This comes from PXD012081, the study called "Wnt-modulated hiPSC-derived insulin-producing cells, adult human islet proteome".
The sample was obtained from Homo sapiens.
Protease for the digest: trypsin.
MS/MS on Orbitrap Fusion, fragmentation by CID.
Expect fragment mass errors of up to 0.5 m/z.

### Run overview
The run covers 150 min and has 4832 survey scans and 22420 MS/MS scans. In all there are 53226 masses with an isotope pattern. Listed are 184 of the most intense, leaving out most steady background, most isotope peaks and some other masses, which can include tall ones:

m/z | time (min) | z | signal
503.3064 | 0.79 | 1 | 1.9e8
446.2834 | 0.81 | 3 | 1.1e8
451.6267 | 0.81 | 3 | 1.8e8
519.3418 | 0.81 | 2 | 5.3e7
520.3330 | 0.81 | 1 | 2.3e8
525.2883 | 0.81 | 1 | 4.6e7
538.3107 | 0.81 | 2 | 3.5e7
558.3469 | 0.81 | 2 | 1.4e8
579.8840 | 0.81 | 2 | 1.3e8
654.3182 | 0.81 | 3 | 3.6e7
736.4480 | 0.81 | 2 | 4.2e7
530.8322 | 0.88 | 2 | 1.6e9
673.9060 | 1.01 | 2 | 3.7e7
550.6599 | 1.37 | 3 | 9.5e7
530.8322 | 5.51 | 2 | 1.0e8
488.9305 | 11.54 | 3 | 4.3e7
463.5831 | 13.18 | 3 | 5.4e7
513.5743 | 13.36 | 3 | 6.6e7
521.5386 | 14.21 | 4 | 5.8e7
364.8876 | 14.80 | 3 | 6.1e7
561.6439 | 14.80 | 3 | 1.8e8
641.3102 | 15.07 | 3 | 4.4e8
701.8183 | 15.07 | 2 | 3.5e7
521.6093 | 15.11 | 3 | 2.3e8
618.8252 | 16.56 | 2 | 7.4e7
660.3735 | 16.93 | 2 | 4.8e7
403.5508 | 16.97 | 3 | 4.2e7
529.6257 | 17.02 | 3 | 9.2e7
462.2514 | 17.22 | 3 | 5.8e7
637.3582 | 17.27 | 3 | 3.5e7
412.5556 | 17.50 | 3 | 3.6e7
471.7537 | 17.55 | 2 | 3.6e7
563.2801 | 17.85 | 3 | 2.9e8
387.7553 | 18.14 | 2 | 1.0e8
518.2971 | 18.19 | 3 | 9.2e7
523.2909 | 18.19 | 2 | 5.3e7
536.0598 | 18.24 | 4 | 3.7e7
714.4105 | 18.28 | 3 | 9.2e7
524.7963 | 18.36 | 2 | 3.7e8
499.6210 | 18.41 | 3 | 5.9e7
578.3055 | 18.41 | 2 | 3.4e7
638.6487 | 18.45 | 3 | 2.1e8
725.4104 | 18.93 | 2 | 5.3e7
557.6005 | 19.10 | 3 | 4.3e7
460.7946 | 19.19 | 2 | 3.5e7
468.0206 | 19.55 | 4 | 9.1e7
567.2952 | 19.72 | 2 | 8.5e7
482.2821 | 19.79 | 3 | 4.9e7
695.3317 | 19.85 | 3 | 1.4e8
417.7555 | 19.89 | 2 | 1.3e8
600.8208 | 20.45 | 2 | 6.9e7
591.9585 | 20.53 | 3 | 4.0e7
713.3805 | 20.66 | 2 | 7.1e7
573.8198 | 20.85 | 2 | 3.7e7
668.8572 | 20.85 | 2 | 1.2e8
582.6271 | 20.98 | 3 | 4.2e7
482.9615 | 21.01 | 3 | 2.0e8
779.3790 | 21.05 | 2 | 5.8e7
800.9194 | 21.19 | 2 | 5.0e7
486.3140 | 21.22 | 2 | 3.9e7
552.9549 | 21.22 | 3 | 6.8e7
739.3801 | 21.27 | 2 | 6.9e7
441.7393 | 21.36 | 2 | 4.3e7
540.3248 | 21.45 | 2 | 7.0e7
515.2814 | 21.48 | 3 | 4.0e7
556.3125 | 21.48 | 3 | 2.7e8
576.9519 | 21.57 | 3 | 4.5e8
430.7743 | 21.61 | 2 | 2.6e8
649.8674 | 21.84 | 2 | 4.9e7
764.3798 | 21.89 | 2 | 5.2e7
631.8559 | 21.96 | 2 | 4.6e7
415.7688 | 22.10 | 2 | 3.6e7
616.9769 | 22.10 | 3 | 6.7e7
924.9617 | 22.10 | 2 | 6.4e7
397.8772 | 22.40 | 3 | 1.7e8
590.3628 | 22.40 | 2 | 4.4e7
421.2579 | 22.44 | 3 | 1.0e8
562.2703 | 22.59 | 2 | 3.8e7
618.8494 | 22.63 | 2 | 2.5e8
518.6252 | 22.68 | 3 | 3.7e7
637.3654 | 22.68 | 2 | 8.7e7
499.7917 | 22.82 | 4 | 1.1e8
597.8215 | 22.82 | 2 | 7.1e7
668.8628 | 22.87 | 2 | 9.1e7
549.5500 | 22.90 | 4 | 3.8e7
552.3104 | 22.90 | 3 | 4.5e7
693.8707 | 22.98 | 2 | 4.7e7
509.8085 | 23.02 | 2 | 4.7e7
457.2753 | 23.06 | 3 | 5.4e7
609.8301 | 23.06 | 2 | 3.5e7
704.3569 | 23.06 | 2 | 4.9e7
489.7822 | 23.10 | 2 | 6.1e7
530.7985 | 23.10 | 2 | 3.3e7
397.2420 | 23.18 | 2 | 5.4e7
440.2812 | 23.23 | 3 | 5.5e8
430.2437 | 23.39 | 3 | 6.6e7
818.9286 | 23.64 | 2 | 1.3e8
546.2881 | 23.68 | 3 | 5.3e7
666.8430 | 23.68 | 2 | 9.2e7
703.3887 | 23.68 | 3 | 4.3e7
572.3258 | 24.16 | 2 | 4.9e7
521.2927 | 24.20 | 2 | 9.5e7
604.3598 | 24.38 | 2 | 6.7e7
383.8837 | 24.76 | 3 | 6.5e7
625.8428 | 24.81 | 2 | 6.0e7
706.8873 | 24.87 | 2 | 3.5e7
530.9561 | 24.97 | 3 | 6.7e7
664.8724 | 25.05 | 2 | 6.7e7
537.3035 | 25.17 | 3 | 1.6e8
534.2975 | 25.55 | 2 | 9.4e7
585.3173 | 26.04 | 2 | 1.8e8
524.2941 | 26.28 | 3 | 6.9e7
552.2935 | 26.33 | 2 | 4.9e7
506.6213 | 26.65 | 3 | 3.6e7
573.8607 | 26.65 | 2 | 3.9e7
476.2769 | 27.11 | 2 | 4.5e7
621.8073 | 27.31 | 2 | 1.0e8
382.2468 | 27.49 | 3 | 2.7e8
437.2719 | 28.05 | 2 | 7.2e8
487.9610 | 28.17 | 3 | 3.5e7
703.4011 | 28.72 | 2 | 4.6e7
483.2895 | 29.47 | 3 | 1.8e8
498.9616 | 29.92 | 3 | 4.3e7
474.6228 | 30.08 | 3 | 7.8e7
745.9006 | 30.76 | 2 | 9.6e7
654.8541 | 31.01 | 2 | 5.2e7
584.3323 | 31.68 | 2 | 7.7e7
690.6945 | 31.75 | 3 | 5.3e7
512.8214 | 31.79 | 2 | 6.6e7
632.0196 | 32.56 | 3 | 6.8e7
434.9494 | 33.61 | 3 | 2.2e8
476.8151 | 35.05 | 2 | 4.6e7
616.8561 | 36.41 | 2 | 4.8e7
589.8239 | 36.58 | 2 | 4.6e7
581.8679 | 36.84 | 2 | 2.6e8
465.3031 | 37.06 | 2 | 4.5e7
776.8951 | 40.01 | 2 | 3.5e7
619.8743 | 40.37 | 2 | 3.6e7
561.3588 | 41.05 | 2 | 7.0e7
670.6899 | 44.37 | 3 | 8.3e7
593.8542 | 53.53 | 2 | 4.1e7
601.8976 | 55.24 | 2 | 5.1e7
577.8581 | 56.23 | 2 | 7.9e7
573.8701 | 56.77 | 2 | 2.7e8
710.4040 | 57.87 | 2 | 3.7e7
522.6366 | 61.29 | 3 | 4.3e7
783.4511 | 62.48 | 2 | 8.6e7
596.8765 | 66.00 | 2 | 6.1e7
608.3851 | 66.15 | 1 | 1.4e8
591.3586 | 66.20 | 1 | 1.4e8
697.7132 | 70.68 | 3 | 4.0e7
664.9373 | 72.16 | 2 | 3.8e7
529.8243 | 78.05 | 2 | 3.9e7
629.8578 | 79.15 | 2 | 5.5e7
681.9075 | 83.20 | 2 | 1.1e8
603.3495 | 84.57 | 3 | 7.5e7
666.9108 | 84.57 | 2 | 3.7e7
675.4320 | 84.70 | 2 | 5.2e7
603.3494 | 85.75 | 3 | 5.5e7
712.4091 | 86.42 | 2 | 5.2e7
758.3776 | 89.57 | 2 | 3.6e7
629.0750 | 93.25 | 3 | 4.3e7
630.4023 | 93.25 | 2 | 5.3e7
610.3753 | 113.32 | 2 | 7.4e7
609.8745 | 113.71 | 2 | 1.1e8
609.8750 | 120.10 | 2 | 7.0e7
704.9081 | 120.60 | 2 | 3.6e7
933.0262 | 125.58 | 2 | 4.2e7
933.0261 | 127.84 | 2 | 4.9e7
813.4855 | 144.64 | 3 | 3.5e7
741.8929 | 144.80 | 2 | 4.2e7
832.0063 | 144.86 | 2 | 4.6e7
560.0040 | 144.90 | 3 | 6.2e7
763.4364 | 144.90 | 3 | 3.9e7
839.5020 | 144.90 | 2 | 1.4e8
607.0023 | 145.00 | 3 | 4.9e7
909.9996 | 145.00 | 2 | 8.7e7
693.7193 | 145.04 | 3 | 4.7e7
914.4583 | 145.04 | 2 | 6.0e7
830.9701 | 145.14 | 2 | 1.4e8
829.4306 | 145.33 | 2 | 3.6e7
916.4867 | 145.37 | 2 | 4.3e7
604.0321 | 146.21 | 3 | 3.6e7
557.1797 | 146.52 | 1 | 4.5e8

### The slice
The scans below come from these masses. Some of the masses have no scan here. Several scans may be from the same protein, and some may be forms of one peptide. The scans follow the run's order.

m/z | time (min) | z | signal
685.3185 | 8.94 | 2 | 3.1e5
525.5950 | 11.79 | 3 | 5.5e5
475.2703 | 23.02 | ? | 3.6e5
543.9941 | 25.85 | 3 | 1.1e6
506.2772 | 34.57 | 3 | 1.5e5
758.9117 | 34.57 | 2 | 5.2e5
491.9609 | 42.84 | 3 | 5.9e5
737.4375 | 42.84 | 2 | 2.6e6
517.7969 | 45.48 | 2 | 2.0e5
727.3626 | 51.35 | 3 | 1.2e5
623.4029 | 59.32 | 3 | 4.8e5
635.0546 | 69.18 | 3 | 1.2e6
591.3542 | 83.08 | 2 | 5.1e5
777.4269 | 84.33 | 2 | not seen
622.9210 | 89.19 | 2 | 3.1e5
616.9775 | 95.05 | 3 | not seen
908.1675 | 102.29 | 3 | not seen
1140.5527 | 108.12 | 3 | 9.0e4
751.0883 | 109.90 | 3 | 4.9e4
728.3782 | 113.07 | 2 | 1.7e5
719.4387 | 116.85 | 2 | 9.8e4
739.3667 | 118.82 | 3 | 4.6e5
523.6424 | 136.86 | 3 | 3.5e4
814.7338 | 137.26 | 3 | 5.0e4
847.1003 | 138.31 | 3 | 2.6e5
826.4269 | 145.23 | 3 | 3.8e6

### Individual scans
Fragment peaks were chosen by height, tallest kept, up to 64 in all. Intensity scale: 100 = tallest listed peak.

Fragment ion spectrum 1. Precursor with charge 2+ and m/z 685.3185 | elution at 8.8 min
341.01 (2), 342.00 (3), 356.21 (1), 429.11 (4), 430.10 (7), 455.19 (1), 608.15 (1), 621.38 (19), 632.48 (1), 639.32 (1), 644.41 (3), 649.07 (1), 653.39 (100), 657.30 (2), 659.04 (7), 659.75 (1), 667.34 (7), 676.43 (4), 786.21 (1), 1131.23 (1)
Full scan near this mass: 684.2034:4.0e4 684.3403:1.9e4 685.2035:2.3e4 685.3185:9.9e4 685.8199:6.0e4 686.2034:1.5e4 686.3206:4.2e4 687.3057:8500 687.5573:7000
Hits: {"[TMT6plex]-QAVEEM[Oxidation]M[Oxidation]DR": "good"}
Assignments: 429.11 [b2]; 639.32 [b4-H2O]; 657.30 [b4]; 676.43 [prec-H2O²⁺]; 786.21 [b5]

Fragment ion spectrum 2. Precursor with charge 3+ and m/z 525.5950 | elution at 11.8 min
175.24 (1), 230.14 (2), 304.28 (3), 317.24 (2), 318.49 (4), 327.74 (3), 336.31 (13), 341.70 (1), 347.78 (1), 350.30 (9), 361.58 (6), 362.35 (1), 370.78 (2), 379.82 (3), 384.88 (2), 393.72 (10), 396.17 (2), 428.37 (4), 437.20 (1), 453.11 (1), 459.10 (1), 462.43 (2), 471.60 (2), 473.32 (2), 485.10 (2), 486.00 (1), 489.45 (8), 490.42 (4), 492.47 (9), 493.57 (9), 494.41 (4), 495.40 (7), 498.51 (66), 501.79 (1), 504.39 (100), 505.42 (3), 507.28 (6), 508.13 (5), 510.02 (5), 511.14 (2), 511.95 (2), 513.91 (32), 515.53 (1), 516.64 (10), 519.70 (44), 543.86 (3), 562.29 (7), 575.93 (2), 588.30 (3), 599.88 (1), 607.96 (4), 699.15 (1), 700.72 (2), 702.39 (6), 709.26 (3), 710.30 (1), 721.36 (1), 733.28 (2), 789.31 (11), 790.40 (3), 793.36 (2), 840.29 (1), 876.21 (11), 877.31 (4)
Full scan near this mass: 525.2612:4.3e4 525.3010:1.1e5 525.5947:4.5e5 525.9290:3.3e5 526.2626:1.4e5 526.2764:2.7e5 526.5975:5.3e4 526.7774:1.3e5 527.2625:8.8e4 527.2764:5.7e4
Hits: {"[TMT6plex]-M[Oxidation]GQHSSNVQWR": "firm"}
Assignments: 350.30 [b4²⁺]; 393.72 [b5²⁺]; 489.45 [y3]; 498.51 [y8-H2O²⁺]; 507.28 [y8²⁺]; 519.70 [prec-H2O³⁺]; 543.86 [b8²⁺]; 562.29 [b3]; 588.30 [y4]; 607.96 [b9²⁺]; 702.39 [y5]; 789.31 [y6]; 790.40 [y6 iso1]; 876.21 [y7]; 877.31 [y7 iso1]

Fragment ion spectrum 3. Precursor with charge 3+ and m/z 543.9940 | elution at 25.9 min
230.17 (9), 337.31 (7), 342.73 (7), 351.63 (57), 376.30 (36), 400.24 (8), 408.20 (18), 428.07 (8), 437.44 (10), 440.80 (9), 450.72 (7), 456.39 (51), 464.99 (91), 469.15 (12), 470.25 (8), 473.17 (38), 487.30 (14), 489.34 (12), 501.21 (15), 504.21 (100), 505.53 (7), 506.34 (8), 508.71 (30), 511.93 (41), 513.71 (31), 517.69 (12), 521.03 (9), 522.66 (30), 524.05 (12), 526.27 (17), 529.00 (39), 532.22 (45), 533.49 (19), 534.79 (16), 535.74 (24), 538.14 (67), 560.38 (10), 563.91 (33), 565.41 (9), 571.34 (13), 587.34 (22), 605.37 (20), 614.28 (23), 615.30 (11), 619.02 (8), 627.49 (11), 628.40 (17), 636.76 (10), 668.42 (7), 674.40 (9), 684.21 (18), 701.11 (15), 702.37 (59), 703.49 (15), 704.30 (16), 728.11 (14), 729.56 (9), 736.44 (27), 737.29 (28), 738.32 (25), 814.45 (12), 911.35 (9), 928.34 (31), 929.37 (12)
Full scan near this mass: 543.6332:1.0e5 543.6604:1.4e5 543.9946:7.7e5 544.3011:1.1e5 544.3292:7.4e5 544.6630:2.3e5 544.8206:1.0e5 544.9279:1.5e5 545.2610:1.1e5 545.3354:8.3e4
Hits: {"[TMT6plex]-RSVELNPTQK[TMT6plex]": "firm"}
Assignments: 351.63 [y4²⁺ or b4²⁺]; 376.30 [y1]; 464.99 [b6²⁺ or y6²⁺]; 473.17 [b2]; 504.21 [y2]; 513.71 [b7²⁺]; 538.14 [prec-H2O³⁺]; 563.91 [b8²⁺]; 587.34 [y3-H2O]; 605.37 [y3]; 684.21 [b4-NH3 or y4-H2O]; 702.37 [y4]; 703.49 [y4 iso1]; 814.45 [b5]; 928.34 [b6]

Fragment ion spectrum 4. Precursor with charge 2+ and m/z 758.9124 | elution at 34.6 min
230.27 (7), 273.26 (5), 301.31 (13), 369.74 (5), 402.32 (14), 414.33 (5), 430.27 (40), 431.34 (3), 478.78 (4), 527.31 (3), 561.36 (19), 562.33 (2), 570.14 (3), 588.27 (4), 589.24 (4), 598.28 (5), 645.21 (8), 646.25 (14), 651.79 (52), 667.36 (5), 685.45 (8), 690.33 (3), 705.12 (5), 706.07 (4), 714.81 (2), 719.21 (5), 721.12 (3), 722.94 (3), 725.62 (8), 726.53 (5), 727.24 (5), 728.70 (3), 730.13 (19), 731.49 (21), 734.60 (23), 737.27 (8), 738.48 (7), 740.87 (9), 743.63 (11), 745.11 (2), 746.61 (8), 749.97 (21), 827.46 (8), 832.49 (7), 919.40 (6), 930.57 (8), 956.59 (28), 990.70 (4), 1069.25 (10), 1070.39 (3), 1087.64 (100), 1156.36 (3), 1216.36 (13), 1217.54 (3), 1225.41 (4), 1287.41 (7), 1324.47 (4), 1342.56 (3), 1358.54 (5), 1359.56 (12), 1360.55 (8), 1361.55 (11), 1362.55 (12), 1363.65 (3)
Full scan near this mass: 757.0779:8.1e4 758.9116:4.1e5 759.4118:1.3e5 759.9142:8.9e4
Hits: {"[TMT6plex]-AEPASAAELSSVR": "firm"}
Assignments: 273.26 [a1]; 301.31 [b1]; 402.32 [a2]; 430.27 [b2]; 527.31 [b3]; 561.36 [y5]; 562.33 [y5 iso1]; 598.28 [b4]; 667.36 [b5-H2O]; 685.45 [b5]; 690.33 [y6]; 749.97 [prec-H2O²⁺]; 827.46 [b7]; 832.49 [y8]; 919.40 [y9]; 956.59 [b8]; 990.70 [y10]; 1087.64 [y11]; 1216.36 [y12]; 1217.54 [y12 iso1]; 1342.56 [b12]

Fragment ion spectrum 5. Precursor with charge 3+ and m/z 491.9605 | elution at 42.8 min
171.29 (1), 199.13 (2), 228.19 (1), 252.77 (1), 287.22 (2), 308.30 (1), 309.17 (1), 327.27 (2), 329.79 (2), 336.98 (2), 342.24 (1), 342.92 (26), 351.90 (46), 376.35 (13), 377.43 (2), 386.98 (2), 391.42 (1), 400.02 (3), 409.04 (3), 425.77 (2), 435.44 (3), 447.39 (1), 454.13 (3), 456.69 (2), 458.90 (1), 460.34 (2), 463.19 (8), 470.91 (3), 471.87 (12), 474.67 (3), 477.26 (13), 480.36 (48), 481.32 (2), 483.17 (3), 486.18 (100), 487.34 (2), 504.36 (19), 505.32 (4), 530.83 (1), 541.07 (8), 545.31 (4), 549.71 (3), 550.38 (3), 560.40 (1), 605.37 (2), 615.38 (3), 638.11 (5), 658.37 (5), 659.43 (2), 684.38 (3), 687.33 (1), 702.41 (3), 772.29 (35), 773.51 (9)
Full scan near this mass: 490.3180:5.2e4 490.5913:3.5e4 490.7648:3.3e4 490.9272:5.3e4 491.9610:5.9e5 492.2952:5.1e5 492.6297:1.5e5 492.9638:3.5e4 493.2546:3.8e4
Against scan 3, this peptide measures about 156.10 Da lighter. Recurring here: scan 3's y1, y2 and y4. Moved by the same mass, divided by the ion's charge: that scan's b5 to 658.37 (b4 here), b6 to 772.29 (b5 here), b7²⁺ to 435.44 (b6²⁺ here).
Hits: {"[TMT6plex]-SVELNPTQK[TMT6plex]": "firm"}
Assignments: 342.92 [y4-H2O²⁺]; 351.90 [y4²⁺]; 376.35 [y1]; 377.43 [y1 iso1]; 435.44 [b6²⁺]; 477.26 [b7-H2O²⁺ or b7-NH3²⁺]; 504.36 [y2]; 505.32 [y2 iso1]; 545.31 [b3]; 549.71 [b8²⁺]; 658.37 [b4]; 659.43 [b4 iso1]; 684.38 [y4-H2O]; 702.41 [y4]; 772.29 [b5]

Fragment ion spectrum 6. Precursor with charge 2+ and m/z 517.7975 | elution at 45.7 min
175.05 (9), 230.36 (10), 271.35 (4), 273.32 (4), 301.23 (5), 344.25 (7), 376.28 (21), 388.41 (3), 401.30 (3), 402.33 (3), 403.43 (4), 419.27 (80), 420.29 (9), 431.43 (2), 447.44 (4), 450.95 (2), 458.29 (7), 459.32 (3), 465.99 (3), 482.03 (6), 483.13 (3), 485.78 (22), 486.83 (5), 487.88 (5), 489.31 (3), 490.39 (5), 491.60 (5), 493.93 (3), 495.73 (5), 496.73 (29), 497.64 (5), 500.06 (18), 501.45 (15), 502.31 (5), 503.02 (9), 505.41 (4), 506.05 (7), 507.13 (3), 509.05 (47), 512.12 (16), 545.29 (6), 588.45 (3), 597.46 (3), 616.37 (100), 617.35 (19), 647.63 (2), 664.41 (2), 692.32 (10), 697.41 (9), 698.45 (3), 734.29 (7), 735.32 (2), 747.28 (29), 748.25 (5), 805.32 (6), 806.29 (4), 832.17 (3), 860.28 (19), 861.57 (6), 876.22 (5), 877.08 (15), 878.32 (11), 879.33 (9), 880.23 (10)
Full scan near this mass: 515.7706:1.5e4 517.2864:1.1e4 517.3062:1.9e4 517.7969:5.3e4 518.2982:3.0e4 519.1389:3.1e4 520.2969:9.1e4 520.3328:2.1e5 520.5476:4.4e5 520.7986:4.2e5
Hits: {"[TMT6plex]-ASIN[Deamidated]MLR": "firm"}
Assignments: 175.05 [y1]; 273.32 [a1]; 301.23 [b1]; 388.41 [b2]; 401.30 [y3-H2O]; 419.27 [y3]; 420.29 [y3 iso1]; 501.45 [b3]; 502.31 [b3 iso1]; 509.05 [prec-H2O²⁺]; 616.37 [b4]; 617.35 [b4 iso1]; 734.29 [y6]; 735.32 [y6 iso1]; 747.28 [b5]; 748.25 [b5 iso1]; 860.28 [b6]

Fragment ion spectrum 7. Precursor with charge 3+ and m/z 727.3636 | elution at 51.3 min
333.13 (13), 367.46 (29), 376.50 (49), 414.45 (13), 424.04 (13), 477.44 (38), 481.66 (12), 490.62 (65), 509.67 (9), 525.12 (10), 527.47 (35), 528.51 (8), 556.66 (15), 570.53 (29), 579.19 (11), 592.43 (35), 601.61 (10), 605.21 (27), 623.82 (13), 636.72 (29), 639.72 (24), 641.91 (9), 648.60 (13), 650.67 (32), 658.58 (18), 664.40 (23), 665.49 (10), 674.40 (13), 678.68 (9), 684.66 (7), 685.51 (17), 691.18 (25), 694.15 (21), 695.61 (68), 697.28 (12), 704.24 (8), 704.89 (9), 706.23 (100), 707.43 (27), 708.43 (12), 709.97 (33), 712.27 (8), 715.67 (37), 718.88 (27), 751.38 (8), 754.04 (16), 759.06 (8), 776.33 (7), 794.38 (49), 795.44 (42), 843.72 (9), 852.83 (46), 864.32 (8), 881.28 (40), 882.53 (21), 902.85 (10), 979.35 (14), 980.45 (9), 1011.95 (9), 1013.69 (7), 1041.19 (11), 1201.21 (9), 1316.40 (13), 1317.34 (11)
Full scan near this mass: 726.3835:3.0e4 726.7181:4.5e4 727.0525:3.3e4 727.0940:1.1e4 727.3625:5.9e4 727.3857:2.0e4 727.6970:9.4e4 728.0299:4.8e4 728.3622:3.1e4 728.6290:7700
Hits: {"[TMT6plex]-AILHSIDC[Carbamidomethyl]C[Carbamidomethyl]SSDDTK[TMT6plex]": "firm"}
Assignments: 376.50 [y1 or b5²⁺]; 414.45 [b2]; 477.44 [y2]; 490.62 [b7²⁺]; 527.47 [b3]; 528.51 [b3 iso1]; 570.53 [b8²⁺]; 592.43 [y3]; 601.61 [y8²⁺]; 650.67 [b9²⁺]; 664.40 [b4]; 665.49 [b4 iso1]; 694.15 [b10²⁺]; 715.67 [y10²⁺]; 751.38 [b5]; 759.06 [y11²⁺]; 776.33 [y5-H2O]; 794.38 [y5]; 843.72 [b13-H2O²⁺]; 852.83 [b13²⁺]; 881.28 [y6]; 902.85 [b14²⁺]; 1316.40 [y9]; 1317.34 [y9 iso1]

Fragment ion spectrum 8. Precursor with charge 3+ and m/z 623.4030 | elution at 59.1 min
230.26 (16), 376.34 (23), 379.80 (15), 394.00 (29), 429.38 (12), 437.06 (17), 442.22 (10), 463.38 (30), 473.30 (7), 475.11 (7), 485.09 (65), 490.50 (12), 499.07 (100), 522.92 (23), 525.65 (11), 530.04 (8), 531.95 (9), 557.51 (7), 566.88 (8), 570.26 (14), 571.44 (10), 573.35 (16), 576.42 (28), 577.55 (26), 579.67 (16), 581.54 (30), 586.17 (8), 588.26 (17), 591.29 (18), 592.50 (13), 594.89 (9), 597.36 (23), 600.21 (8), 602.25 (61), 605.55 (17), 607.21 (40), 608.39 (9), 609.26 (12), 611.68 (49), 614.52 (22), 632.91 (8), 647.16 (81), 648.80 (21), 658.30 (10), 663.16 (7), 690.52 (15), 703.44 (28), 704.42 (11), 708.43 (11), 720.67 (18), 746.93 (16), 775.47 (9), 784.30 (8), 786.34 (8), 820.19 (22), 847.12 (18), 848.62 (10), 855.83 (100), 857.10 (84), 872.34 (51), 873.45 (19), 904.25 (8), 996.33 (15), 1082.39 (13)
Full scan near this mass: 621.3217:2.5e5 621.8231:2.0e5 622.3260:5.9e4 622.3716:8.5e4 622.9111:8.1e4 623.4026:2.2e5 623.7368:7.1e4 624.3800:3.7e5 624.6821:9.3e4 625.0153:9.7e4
Hits: {"[TMT6plex]-AQK[TMT6plex]PLPQALSK[TMT6plex]": "firm"}
Assignments: 376.34 [y1]; 394.00 [b3²⁺]; 429.38 [b2]; 437.06 [y6²⁺]; 442.22 [b4²⁺]; 463.38 [y2]; 499.07 [b5²⁺]; 576.42 [y3]; 611.68 [b7²⁺]; 647.16 [b8²⁺]; 703.44 [b9²⁺]; 720.67 [y9²⁺]; 746.93 [b10²⁺]; 775.47 [y5]

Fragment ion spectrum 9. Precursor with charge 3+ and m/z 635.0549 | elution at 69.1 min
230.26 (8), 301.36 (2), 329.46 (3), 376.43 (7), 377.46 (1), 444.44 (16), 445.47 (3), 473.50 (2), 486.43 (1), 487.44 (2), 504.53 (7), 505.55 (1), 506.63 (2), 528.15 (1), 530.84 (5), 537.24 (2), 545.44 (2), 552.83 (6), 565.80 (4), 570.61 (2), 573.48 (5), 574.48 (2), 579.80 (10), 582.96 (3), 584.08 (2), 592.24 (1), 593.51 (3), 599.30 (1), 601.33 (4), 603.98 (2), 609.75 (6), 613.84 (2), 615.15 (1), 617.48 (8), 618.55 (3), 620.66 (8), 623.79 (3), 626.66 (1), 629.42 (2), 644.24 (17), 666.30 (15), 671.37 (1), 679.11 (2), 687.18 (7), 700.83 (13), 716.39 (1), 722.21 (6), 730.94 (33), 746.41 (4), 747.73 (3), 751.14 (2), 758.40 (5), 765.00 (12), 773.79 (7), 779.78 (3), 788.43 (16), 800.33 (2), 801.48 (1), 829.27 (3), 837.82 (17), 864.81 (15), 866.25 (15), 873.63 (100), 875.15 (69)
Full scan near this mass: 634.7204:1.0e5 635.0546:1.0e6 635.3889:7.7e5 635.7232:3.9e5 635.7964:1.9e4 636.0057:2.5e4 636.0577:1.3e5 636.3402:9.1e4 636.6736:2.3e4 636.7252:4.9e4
Hits: {"[TMT6plex]-VDELNK[TMT6plex]EIQK[TMT6plex]": "firm"}
Assignments: 301.36 [a1]; 329.46 [b1]; 376.43 [y1]; 377.46 [y1 iso1]; 444.44 [b2]; 445.47 [b2 iso1]; 504.53 [y2]; 505.55 [y2 iso1]; 573.48 [b3]; 574.48 [b3 iso1]; 579.80 [b6²⁺]; 609.75 [y6²⁺]; 617.48 [y3]; 618.55 [y3 iso1]; 644.24 [b7²⁺]; 666.30 [y7²⁺]; 700.83 [b8²⁺]; 730.94 [y8²⁺]; 788.43 [y9²⁺]

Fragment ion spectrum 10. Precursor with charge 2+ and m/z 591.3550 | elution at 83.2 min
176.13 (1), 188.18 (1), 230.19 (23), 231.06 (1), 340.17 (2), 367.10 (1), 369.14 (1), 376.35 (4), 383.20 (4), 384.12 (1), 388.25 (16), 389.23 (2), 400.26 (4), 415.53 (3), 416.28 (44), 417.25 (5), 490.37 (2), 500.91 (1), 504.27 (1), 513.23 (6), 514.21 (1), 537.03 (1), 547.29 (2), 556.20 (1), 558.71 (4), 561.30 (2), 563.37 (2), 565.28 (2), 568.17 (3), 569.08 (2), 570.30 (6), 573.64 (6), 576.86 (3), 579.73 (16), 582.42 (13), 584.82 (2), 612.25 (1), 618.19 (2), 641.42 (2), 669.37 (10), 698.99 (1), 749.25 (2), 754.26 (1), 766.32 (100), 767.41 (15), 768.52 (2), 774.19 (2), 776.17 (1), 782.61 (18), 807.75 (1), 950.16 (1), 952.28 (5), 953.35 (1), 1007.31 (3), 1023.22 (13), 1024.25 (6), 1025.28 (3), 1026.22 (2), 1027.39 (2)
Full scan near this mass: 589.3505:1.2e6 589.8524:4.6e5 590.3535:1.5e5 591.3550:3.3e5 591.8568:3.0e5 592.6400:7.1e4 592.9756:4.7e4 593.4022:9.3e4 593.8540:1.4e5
Hits: {"[TMT6plex]-WPGVLPAGR": "firm"}
Assignments: 383.20 [y4-NH3]; 384.12 [y4-NH3 iso1]; 388.25 [a1]; 400.26 [y4]; 416.28 [b1]; 417.25 [b1 iso1]; 570.30 [b3]; 582.42 [prec-H2O²⁺]; 641.42 [a4]; 669.37 [y7 or b4]; 766.32 [y8]; 767.41 [y8 iso1]; 782.61 [b5]

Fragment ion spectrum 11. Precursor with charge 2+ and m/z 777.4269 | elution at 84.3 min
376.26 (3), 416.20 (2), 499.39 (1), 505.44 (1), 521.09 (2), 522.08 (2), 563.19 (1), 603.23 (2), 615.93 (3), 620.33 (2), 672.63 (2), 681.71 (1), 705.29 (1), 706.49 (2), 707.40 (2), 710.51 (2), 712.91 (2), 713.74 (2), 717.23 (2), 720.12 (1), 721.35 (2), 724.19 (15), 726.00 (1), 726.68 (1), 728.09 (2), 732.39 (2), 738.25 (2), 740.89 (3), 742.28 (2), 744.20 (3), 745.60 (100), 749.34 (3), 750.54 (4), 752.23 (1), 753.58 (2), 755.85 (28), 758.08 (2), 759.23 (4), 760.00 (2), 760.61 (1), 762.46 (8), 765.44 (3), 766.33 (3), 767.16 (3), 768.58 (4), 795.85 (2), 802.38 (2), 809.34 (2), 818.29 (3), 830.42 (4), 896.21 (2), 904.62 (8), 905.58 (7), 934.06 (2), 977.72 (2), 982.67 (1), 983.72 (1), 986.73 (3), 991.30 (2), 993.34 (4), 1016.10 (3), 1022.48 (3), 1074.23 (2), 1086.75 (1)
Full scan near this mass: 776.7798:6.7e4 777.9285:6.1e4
Hits: {"[TMT6plex]-WM[Oxidation]GPIPPAVNAR": "good"}
Assignments: 717.23 [b4]; 724.19 [y7]; 768.58 [prec-H2O²⁺]; 830.42 [b5]

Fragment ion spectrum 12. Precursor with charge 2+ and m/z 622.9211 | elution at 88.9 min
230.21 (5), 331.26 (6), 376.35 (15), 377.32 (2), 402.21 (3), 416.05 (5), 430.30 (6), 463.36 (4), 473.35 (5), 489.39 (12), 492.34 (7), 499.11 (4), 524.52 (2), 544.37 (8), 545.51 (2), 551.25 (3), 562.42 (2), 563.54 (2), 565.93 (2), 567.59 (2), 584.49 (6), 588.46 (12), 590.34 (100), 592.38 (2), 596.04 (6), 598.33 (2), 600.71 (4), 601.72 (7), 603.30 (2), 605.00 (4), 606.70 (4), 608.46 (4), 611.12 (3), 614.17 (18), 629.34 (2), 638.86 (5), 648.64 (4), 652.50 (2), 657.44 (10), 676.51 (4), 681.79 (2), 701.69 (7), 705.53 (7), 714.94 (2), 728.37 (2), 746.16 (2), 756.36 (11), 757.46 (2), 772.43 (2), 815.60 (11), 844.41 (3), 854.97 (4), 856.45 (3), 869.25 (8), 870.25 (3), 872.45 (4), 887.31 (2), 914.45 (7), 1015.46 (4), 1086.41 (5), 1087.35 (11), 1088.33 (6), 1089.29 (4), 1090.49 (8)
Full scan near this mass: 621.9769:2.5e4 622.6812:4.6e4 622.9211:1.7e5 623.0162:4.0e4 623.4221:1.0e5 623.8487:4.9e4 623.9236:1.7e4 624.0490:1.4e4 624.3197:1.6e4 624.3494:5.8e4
Hits: {"[TMT6plex]-TVNLVLK[TMT6plex]": "firm"}
Assignments: 331.26 [b1]; 376.35 [y1]; 377.32 [y1 iso1]; 430.30 [b2]; 489.39 [y2]; 544.37 [b3]; 545.51 [b3 iso1]; 588.46 [y3]; 614.17 [prec-H2O²⁺]; 657.44 [b4]; 756.36 [b5]; 757.46 [b5 iso1]; 815.60 [y5]

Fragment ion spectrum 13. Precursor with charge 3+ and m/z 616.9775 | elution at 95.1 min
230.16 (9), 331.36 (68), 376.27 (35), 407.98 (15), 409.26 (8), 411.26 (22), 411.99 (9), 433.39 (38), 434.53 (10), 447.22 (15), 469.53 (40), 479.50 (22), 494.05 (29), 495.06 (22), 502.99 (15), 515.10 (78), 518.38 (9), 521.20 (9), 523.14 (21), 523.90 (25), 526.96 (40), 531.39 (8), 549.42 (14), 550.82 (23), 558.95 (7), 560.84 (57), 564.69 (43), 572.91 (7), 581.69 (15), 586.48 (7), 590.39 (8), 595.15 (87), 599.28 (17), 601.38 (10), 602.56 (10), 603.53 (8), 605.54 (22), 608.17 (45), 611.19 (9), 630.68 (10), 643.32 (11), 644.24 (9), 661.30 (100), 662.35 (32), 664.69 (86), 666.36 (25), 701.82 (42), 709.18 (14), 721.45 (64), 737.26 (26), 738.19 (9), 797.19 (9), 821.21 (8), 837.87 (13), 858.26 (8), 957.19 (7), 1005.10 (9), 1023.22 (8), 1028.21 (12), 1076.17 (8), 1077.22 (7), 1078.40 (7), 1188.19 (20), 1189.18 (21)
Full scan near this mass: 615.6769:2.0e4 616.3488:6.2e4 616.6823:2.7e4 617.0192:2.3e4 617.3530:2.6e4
Hits: {"[TMT6plex]-VASFYC[Carbamidomethyl]AC[Carbamidomethyl]PMGK[TMT6plex]": "firm"}
Assignments: 331.36 [y4²⁺]; 376.27 [y1]; 411.26 [y5²⁺]; 433.39 [y2]; 434.53 [y2 iso1]; 447.22 [y6²⁺]; 479.50 [b6²⁺]; 515.10 [b7²⁺]; 526.96 [y7²⁺]; 595.15 [b8²⁺]; 608.17 [y8²⁺]; 611.19 [prec-H2O³⁺]; 643.32 [b9²⁺ or y4-H2O]; 661.30 [y4]; 662.35 [y4 iso1]; 709.18 [b10²⁺]; 737.26 [b11²⁺]; 821.21 [y5]

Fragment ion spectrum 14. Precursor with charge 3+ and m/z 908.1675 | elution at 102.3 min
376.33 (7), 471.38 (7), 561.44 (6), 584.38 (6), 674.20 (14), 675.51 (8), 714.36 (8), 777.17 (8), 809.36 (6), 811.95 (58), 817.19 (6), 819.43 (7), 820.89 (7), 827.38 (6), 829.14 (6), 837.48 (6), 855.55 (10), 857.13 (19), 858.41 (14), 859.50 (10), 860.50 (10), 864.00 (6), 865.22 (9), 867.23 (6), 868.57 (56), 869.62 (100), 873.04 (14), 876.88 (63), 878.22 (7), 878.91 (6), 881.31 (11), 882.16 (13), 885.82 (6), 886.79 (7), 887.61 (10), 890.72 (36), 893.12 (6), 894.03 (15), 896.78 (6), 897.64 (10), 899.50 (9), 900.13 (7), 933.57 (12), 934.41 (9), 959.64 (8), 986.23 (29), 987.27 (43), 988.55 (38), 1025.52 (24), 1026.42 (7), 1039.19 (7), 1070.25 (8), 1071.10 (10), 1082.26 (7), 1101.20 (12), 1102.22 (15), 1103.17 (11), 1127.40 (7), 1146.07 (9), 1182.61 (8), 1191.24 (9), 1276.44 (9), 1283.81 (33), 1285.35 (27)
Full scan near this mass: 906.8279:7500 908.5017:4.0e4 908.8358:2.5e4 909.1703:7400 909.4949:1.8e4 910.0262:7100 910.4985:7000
Hits: {"[TMT6plex]-LQIASDENYK[TMT6plex]DPTN[Deamidated]LQGK[TMT6plex]": "good"}
Assignments: 674.20 [y4]; 811.95 [y10²⁺]; 857.13 [b6]; 868.57 [b11²⁺ or y11²⁺]; 933.57 [y12²⁺]; 986.23 [b7]; 987.27 [y7]; 1025.52 [y14-H2O²⁺ or b14²⁺]; 1070.25 [y15²⁺]; 1082.26 [b8-H2O]; 1102.22 [y8]; 1103.17 [y8 iso1]

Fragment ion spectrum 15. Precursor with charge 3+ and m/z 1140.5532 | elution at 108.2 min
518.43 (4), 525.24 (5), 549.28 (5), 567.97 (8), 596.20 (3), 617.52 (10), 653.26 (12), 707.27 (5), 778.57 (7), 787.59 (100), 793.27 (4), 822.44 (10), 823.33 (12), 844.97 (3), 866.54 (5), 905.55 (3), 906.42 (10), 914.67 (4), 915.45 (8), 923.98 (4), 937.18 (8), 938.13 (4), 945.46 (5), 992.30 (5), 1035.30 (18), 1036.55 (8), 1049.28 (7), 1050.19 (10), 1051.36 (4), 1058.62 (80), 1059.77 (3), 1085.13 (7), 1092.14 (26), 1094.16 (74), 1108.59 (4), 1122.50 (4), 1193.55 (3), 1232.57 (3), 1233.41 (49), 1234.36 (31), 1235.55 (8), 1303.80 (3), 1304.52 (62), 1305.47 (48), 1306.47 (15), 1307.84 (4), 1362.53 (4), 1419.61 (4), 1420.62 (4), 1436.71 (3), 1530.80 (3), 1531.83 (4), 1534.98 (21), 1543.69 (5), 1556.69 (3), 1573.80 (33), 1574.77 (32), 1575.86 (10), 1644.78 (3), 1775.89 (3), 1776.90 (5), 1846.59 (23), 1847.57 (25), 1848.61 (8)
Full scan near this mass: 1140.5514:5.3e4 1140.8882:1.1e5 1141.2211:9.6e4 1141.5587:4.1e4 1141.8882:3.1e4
Hits: {"[TMT6plex]-SGSTSSGLEVVAPEGTSAPGGGPGTLDDSATIC[Carbamidomethyl]R": "firm"}
Assignments: 549.28 [y4]; 567.97 [b10²⁺]; 617.52 [b11²⁺]; 653.26 [y12²⁺]; 707.27 [y6]; 787.59 [y16²⁺]; 793.27 [b7]; 823.33 [y17²⁺]; 866.54 [y18²⁺]; 906.42 [b8]; 923.98 [b18²⁺]; 937.18 [y8]; 938.13 [y8 iso1]; 945.46 [y20²⁺]; 1035.30 [b9]; 1050.19 [y9]; 1051.36 [y9 iso1]; 1058.62 [y22²⁺]; 1094.16 [y23²⁺]; 1233.41 [b11]; 1234.36 [b11 iso1]; 1304.52 [b12]; 1362.53 [y13]; 1419.61 [y14]; 1420.62 [y14 iso1]; 1530.80 [b14]; 1531.83 [b14 iso1]; 1573.80 [y16]; 1574.77 [y16 iso1]; 1644.78 [y17]; 1775.89 [b17]; 1846.59 [b18]; 1847.57 [b18 iso1]

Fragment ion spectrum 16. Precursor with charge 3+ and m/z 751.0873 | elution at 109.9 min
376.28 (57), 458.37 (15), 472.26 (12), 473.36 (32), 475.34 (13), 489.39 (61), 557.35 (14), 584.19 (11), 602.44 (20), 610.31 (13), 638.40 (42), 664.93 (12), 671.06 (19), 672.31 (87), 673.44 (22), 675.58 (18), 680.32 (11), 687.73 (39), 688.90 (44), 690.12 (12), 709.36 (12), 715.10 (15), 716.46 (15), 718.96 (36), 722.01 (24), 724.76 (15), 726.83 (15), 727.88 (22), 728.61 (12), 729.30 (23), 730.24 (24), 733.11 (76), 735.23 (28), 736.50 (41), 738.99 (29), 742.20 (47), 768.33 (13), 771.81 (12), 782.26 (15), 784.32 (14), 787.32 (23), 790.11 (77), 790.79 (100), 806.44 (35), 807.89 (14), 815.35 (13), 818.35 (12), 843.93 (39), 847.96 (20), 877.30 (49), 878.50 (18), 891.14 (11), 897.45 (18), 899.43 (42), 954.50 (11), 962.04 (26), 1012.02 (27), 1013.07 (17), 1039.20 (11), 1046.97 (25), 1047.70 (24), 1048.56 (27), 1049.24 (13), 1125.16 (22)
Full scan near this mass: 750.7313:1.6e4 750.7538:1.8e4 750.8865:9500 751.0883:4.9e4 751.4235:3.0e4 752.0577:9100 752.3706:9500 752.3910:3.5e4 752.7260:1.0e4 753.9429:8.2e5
Hits: {"[TMT6plex]-VEVN[Deamidated]DRQGFVPAAYVK[TMT6plex]": "firm"}
Assignments: 376.28 [y1]; 458.37 [b2 or y2-NH3]; 472.26 [b6²⁺]; 475.34 [y2]; 557.35 [b3]; 638.40 [y3]; 672.31 [b4]; 673.44 [b4 iso1]; 687.73 [b10²⁺]; 709.36 [y4]; 733.11 [y11²⁺]; 736.50 [b11²⁺]; 771.81 [b12²⁺]; 787.32 [b5]; 790.79 [y12²⁺]; 847.96 [y13²⁺]; 877.30 [y6]; 878.50 [y6 iso1]; 897.45 [y14²⁺]; 962.04 [y15²⁺]

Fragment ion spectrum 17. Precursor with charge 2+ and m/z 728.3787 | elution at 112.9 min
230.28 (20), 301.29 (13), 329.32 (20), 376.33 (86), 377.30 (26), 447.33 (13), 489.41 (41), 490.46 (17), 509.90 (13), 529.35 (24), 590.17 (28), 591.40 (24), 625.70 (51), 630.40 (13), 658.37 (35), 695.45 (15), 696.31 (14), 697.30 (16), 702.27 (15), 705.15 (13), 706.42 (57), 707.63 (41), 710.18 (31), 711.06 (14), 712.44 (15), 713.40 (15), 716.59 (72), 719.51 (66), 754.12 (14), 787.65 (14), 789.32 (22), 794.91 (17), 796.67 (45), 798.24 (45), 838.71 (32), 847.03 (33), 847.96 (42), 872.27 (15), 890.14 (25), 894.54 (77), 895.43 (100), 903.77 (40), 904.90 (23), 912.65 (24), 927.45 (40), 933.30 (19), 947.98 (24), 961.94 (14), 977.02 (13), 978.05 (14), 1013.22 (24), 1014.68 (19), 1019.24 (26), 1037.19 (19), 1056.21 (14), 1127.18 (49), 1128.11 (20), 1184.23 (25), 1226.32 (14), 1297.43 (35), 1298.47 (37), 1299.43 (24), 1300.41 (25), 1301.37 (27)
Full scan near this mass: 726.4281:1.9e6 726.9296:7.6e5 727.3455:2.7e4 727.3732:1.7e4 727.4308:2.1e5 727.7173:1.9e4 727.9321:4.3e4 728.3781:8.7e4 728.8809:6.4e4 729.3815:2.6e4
Hits: {"[TMT6plex]-VAEEMTFFPR": "firm"}
Assignments: 301.29 [a1]; 329.32 [b1]; 529.35 [b3]; 630.40 [a4]; 658.37 [b4]; 719.51 [prec-H2O²⁺]; 789.32 [b5]; 798.24 [y6]; 872.27 [b6-H2O]; 927.45 [y7]; 1056.21 [y8]; 1127.18 [y9]; 1128.11 [y9 iso1]

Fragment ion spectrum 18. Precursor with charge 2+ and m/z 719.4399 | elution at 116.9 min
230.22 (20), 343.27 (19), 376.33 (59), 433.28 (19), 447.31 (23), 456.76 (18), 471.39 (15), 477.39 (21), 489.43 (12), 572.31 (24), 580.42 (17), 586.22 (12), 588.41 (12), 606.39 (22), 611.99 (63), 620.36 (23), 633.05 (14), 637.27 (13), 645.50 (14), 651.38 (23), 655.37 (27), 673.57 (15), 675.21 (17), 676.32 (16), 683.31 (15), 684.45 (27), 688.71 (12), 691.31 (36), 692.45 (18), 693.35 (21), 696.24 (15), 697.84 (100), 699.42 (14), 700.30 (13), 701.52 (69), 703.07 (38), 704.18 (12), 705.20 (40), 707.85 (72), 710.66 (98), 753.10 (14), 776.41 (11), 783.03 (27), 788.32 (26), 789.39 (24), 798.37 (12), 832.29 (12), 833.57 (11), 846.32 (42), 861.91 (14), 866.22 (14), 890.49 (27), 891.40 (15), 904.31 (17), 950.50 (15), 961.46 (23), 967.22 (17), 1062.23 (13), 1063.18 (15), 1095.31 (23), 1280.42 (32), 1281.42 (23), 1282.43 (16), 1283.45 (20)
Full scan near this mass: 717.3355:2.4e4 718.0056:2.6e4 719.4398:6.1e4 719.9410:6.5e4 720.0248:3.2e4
Hits: {"[TMT6plex]-LQTFLETK[TMT6plex]": "good"}
Assignments: 343.27 [b1]; 376.33 [y1]; 471.39 [b2]; 477.39 [y2]; 572.31 [b3]; 588.41 [y3-H2O]; 606.39 [y3]; 710.66 [prec-H2O²⁺]; 832.29 [b5]; 950.50 [y6-NH3]; 961.46 [b6]

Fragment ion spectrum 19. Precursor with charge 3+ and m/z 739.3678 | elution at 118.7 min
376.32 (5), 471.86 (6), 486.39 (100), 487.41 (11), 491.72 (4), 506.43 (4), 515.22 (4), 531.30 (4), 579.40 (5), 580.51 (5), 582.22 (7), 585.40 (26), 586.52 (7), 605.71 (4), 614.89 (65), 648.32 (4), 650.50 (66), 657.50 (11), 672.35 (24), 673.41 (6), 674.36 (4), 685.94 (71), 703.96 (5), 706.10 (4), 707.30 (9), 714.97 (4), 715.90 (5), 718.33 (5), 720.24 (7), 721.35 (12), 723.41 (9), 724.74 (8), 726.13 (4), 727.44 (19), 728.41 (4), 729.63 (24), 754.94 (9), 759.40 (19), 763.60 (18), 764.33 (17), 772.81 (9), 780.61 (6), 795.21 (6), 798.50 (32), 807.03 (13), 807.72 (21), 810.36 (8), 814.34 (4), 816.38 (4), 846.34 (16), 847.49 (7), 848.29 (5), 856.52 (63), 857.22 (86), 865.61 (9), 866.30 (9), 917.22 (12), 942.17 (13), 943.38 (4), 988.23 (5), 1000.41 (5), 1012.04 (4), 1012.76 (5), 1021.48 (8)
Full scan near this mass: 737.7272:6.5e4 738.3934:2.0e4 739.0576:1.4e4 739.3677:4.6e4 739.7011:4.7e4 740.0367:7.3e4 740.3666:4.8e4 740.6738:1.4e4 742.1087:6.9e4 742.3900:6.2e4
Hits: {"[TMT6plex]-C[Carbamidomethyl]EEFFSQAAASSSVPTLR": "firm"}
Assignments: 486.39 [y4]; 487.41 [y4 iso1]; 585.40 [y5]; 586.52 [y5 iso1]; 614.89 [b8²⁺]; 648.32 [b3]; 650.50 [b9²⁺]; 672.35 [y6]; 673.41 [y6 iso1]; 685.94 [b10²⁺]; 729.63 [b11²⁺]; 759.40 [y7]; 772.81 [b12²⁺]; 795.21 [b4]; 816.38 [b13²⁺]; 846.34 [y8]; 847.49 [y8 iso1]; 857.22 [b14-H2O²⁺]; 866.30 [b14²⁺]; 1021.48 [b17²⁺]

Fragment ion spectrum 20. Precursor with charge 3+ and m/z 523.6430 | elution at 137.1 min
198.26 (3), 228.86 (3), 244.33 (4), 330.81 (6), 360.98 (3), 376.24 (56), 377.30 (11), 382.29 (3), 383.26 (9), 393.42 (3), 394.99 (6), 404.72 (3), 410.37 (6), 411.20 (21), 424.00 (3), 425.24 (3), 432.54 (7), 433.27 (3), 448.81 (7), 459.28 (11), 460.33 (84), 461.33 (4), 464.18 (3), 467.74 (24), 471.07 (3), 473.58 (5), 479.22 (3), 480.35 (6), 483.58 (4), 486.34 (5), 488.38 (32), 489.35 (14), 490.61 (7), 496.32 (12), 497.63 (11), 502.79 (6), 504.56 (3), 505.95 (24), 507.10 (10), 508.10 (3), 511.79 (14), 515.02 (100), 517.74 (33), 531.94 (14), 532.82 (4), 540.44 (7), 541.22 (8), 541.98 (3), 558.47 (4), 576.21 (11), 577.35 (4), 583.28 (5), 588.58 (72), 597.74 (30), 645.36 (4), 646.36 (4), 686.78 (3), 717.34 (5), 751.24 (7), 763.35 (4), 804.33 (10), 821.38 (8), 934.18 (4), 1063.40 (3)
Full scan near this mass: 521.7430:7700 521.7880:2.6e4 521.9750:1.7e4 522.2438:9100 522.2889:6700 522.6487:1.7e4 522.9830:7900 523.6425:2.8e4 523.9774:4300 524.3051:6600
Hits: {"[TMT6plex]-C[Carbamidomethyl]LFLTESLK[TMT6plex]": "firm"}
Assignments: 376.24 [y1]; 377.30 [y1 iso1]; 382.29 [b4²⁺]; 460.33 [y6²⁺]; 488.38 [b6-H2O²⁺]; 497.63 [b6²⁺]; 517.74 [prec-H2O³⁺]; 531.94 [b7-H2O²⁺]; 576.21 [y3]; 577.35 [y3 iso1]; 588.58 [b8-H2O²⁺]; 597.74 [b8²⁺]; 763.35 [b4]

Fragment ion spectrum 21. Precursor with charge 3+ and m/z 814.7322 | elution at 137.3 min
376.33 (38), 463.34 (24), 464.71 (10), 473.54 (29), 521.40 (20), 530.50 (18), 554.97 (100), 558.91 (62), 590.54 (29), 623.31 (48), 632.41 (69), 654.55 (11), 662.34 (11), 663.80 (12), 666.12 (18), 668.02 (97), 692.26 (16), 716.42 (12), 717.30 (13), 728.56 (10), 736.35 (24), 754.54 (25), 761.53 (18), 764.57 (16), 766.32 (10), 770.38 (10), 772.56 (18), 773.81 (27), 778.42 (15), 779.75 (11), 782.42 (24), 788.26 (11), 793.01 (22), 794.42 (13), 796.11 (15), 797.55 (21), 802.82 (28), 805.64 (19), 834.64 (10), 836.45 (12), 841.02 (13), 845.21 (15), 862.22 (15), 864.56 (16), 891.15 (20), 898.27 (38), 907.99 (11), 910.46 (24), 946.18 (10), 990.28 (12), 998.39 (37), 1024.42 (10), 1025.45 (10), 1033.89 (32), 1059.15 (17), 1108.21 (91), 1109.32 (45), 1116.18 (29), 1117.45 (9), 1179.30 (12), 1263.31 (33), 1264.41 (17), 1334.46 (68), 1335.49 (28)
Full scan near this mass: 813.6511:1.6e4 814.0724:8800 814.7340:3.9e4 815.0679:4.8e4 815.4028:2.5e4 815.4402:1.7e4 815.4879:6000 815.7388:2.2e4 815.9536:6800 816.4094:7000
Hits: {"[TMT6plex]-NEPC[Carbamidomethyl]DTLGFAPISGMC[Carbamidomethyl]SK[TMT6plex]": "firm"}
Assignments: 376.33 [y1]; 463.34 [y2]; 554.97 [y8²⁺]; 558.91 [b8²⁺]; 590.54 [y9²⁺]; 623.31 [y3]; 632.41 [b9²⁺]; 663.80 [y10²⁺]; 668.02 [b10²⁺]; 692.26 [y11²⁺]; 716.42 [b11²⁺]; 736.35 [y4-H2O]; 845.21 [b5]; 898.27 [y6]; 910.46 [b15²⁺]; 946.18 [b6]; 990.28 [b16²⁺]; 1033.89 [b17²⁺]; 1108.21 [y8]; 1109.32 [y8 iso1]; 1263.31 [b9]; 1264.41 [b9 iso1]; 1334.46 [b10]; 1335.49 [b10 iso1]

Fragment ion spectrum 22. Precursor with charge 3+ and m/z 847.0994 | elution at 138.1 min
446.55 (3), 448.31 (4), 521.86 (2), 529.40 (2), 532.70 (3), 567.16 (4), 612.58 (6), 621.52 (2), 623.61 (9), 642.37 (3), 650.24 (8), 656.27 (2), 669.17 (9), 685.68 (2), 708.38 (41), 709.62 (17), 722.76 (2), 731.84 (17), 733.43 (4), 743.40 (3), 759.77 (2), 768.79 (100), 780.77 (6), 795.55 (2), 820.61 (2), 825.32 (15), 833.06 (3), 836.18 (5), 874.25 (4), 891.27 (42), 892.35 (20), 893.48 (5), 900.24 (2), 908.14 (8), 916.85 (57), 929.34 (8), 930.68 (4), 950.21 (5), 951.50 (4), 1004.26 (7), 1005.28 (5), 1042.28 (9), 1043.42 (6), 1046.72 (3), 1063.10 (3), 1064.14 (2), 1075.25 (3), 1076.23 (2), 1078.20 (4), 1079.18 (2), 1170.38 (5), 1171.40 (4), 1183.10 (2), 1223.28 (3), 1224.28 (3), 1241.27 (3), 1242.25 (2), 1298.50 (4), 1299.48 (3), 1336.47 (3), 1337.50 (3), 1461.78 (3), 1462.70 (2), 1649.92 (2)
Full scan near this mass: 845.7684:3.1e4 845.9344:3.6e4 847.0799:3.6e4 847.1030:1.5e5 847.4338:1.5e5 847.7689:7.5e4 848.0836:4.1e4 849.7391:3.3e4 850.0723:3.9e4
Hits: {"[TMT6plex]-VAEITGEIQQYQNQPYC[Carbamidomethyl]LR": "firm"}
Assignments: 642.37 [b4]; 708.38 [y5]; 731.84 [b11²⁺]; 743.40 [b5]; 836.18 [y6]; 916.85 [b14²⁺]; 929.34 [b7]; 950.21 [y7]; 1042.28 [b8]; 1043.42 [b8 iso1]; 1078.20 [y8]; 1079.18 [y8 iso1]; 1170.38 [b9]; 1171.40 [b9 iso1]; 1183.10 [b18²⁺]; 1241.27 [y9]; 1242.25 [y9 iso1]; 1298.50 [b10]; 1299.48 [b10 iso1]

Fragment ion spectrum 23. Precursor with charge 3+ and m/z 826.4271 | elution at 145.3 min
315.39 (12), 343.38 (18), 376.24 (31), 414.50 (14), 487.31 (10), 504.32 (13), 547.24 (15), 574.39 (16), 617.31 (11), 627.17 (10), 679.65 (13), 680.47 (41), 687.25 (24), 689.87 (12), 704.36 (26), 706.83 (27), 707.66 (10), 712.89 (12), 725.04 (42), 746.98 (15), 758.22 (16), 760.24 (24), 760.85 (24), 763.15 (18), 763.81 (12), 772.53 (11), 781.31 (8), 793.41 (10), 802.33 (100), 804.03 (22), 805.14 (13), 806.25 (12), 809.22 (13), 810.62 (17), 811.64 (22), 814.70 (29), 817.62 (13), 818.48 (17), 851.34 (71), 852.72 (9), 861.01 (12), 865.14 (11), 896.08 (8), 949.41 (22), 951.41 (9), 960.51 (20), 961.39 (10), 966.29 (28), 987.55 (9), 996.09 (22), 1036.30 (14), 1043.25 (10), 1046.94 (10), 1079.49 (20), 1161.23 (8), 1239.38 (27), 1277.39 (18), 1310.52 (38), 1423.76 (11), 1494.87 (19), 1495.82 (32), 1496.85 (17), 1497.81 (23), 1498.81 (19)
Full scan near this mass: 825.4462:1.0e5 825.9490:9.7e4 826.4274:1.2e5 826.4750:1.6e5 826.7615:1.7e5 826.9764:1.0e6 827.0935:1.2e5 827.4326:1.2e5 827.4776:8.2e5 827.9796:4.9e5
Hits: {"[Acetyl]-TANGTAEAVQIQFGLINC[Carbamidomethyl]GNK[TMT6plex]": "firm"}
Assignments: 376.24 [y1]; 487.31 [b5]; 547.24 [y3]; 687.25 [b7]; 746.98 [y11²⁺]; 758.22 [b8]; 772.53 [b15²⁺]; 896.08 [y14²⁺]; 960.51 [y15²⁺]; 966.29 [b18²⁺]; 996.09 [y16²⁺]; 1046.94 [y17²⁺]

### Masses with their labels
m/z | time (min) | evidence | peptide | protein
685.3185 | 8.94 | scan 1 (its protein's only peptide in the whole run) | [TMT6plex]-QAVEEM[Oxidation]M[Oxidation]DR | SHTN1 (rests on one peptide)
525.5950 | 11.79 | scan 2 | [TMT6plex]-M[Oxidation]GQHSSNVQWR | RANBP2
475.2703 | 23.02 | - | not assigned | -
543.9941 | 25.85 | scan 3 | [TMT6plex]-RSVELNPTQK[TMT6plex] | RANBP2 (or a close relative)
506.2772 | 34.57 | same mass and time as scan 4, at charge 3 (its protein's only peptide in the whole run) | [TMT6plex]-AEPASAAELSSVR | ZNF292 (rests on one peptide)
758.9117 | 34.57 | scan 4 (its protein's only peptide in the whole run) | [TMT6plex]-AEPASAAELSSVR | ZNF292 (rests on one peptide)
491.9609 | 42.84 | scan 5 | [TMT6plex]-SVELNPTQK[TMT6plex] | RANBP2 (or a close relative)
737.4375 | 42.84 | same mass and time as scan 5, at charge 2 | [TMT6plex]-SVELNPTQK[TMT6plex] | RANBP2 (or a close relative)
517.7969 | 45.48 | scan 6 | [TMT6plex]-ASIN[Deamidated]MLR | RPL7
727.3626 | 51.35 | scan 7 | [TMT6plex]-AILHSIDC[Carbamidomethyl]C[Carbamidomethyl]SSDDTK[TMT6plex] | ACTR8
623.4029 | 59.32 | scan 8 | [TMT6plex]-AQK[TMT6plex]PLPQALSK[TMT6plex] | EXOSC10
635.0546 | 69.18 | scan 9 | [TMT6plex]-VDELNK[TMT6plex]EIQK[TMT6plex] | FNBP1
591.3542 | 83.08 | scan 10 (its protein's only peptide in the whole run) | [TMT6plex]-WPGVLPAGR | ARSL (or a close relative) (rests on one peptide)
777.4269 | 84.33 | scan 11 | [TMT6plex]-WM[Oxidation]GPIPPAVNAR | GSTK1
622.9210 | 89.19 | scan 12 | [TMT6plex]-TVNLVLK[TMT6plex] | DST
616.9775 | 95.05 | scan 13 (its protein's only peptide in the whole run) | [TMT6plex]-VASFYC[Carbamidomethyl]AC[Carbamidomethyl]PMGK[TMT6plex] | NOTCH3 (rests on one peptide)
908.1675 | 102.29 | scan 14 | [TMT6plex]-LQIASDENYK[TMT6plex]DPTN[Deamidated]LQGK[TMT6plex] | SPTAN1
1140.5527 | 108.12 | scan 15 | [TMT6plex]-SGSTSSGLEVVAPEGTSAPGGGPGTLDDSATIC[Carbamidomethyl]R | TRIM28
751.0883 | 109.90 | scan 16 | [TMT6plex]-VEVN[Deamidated]DRQGFVPAAYVK[TMT6plex] | SPTAN1
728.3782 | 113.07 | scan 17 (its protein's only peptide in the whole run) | [TMT6plex]-VAEEMTFFPR | TOR1B (rests on one peptide)
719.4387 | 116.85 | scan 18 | [TMT6plex]-LQTFLETK[TMT6plex] | DST
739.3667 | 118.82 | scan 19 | [TMT6plex]-C[Carbamidomethyl]EEFFSQAAASSSVPTLR | DST
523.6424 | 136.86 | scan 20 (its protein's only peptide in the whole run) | [TMT6plex]-C[Carbamidomethyl]LFLTESLK[TMT6plex] | TRIM27 (rests on one peptide)
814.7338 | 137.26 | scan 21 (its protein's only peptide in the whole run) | [TMT6plex]-NEPC[Carbamidomethyl]DTLGFAPISGMC[Carbamidomethyl]SK[TMT6plex] | ADAMTS16 (or a close relative) (rests on one peptide)
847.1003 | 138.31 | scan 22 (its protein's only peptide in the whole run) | [TMT6plex]-VAEITGEIQQYQNQPYC[Carbamidomethyl]LR | SOS1 (or a close relative) (rests on one peptide)
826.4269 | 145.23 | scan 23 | [Acetyl]-TANGTAEAVQIQFGLINC[Carbamidomethyl]GNK[TMT6plex] | FSCN1

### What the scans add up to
- Scans 2, 3 and 5: 3 peptides of E3 SUMO-protein ligase RanBP2 (RANBP2, P49792). These scans cover residues 85-94 and 300-310 of its 3224 residues. 2 of the peptides could also come from a close relative.
- Scans 12, 18 and 19: 3 peptides of Dystonin (DST, Q03001). These scans cover residues 1130-1147, 1173-1179 and 4278-4285 of its 7570 residues.
- Scans 14 and 16: 2 peptides of Spectrin alpha chain, non-erythrocytic 1 (SPTAN1, Q13813). These scans cover residues 64-81 and 1007-1022 of its 2472 residues.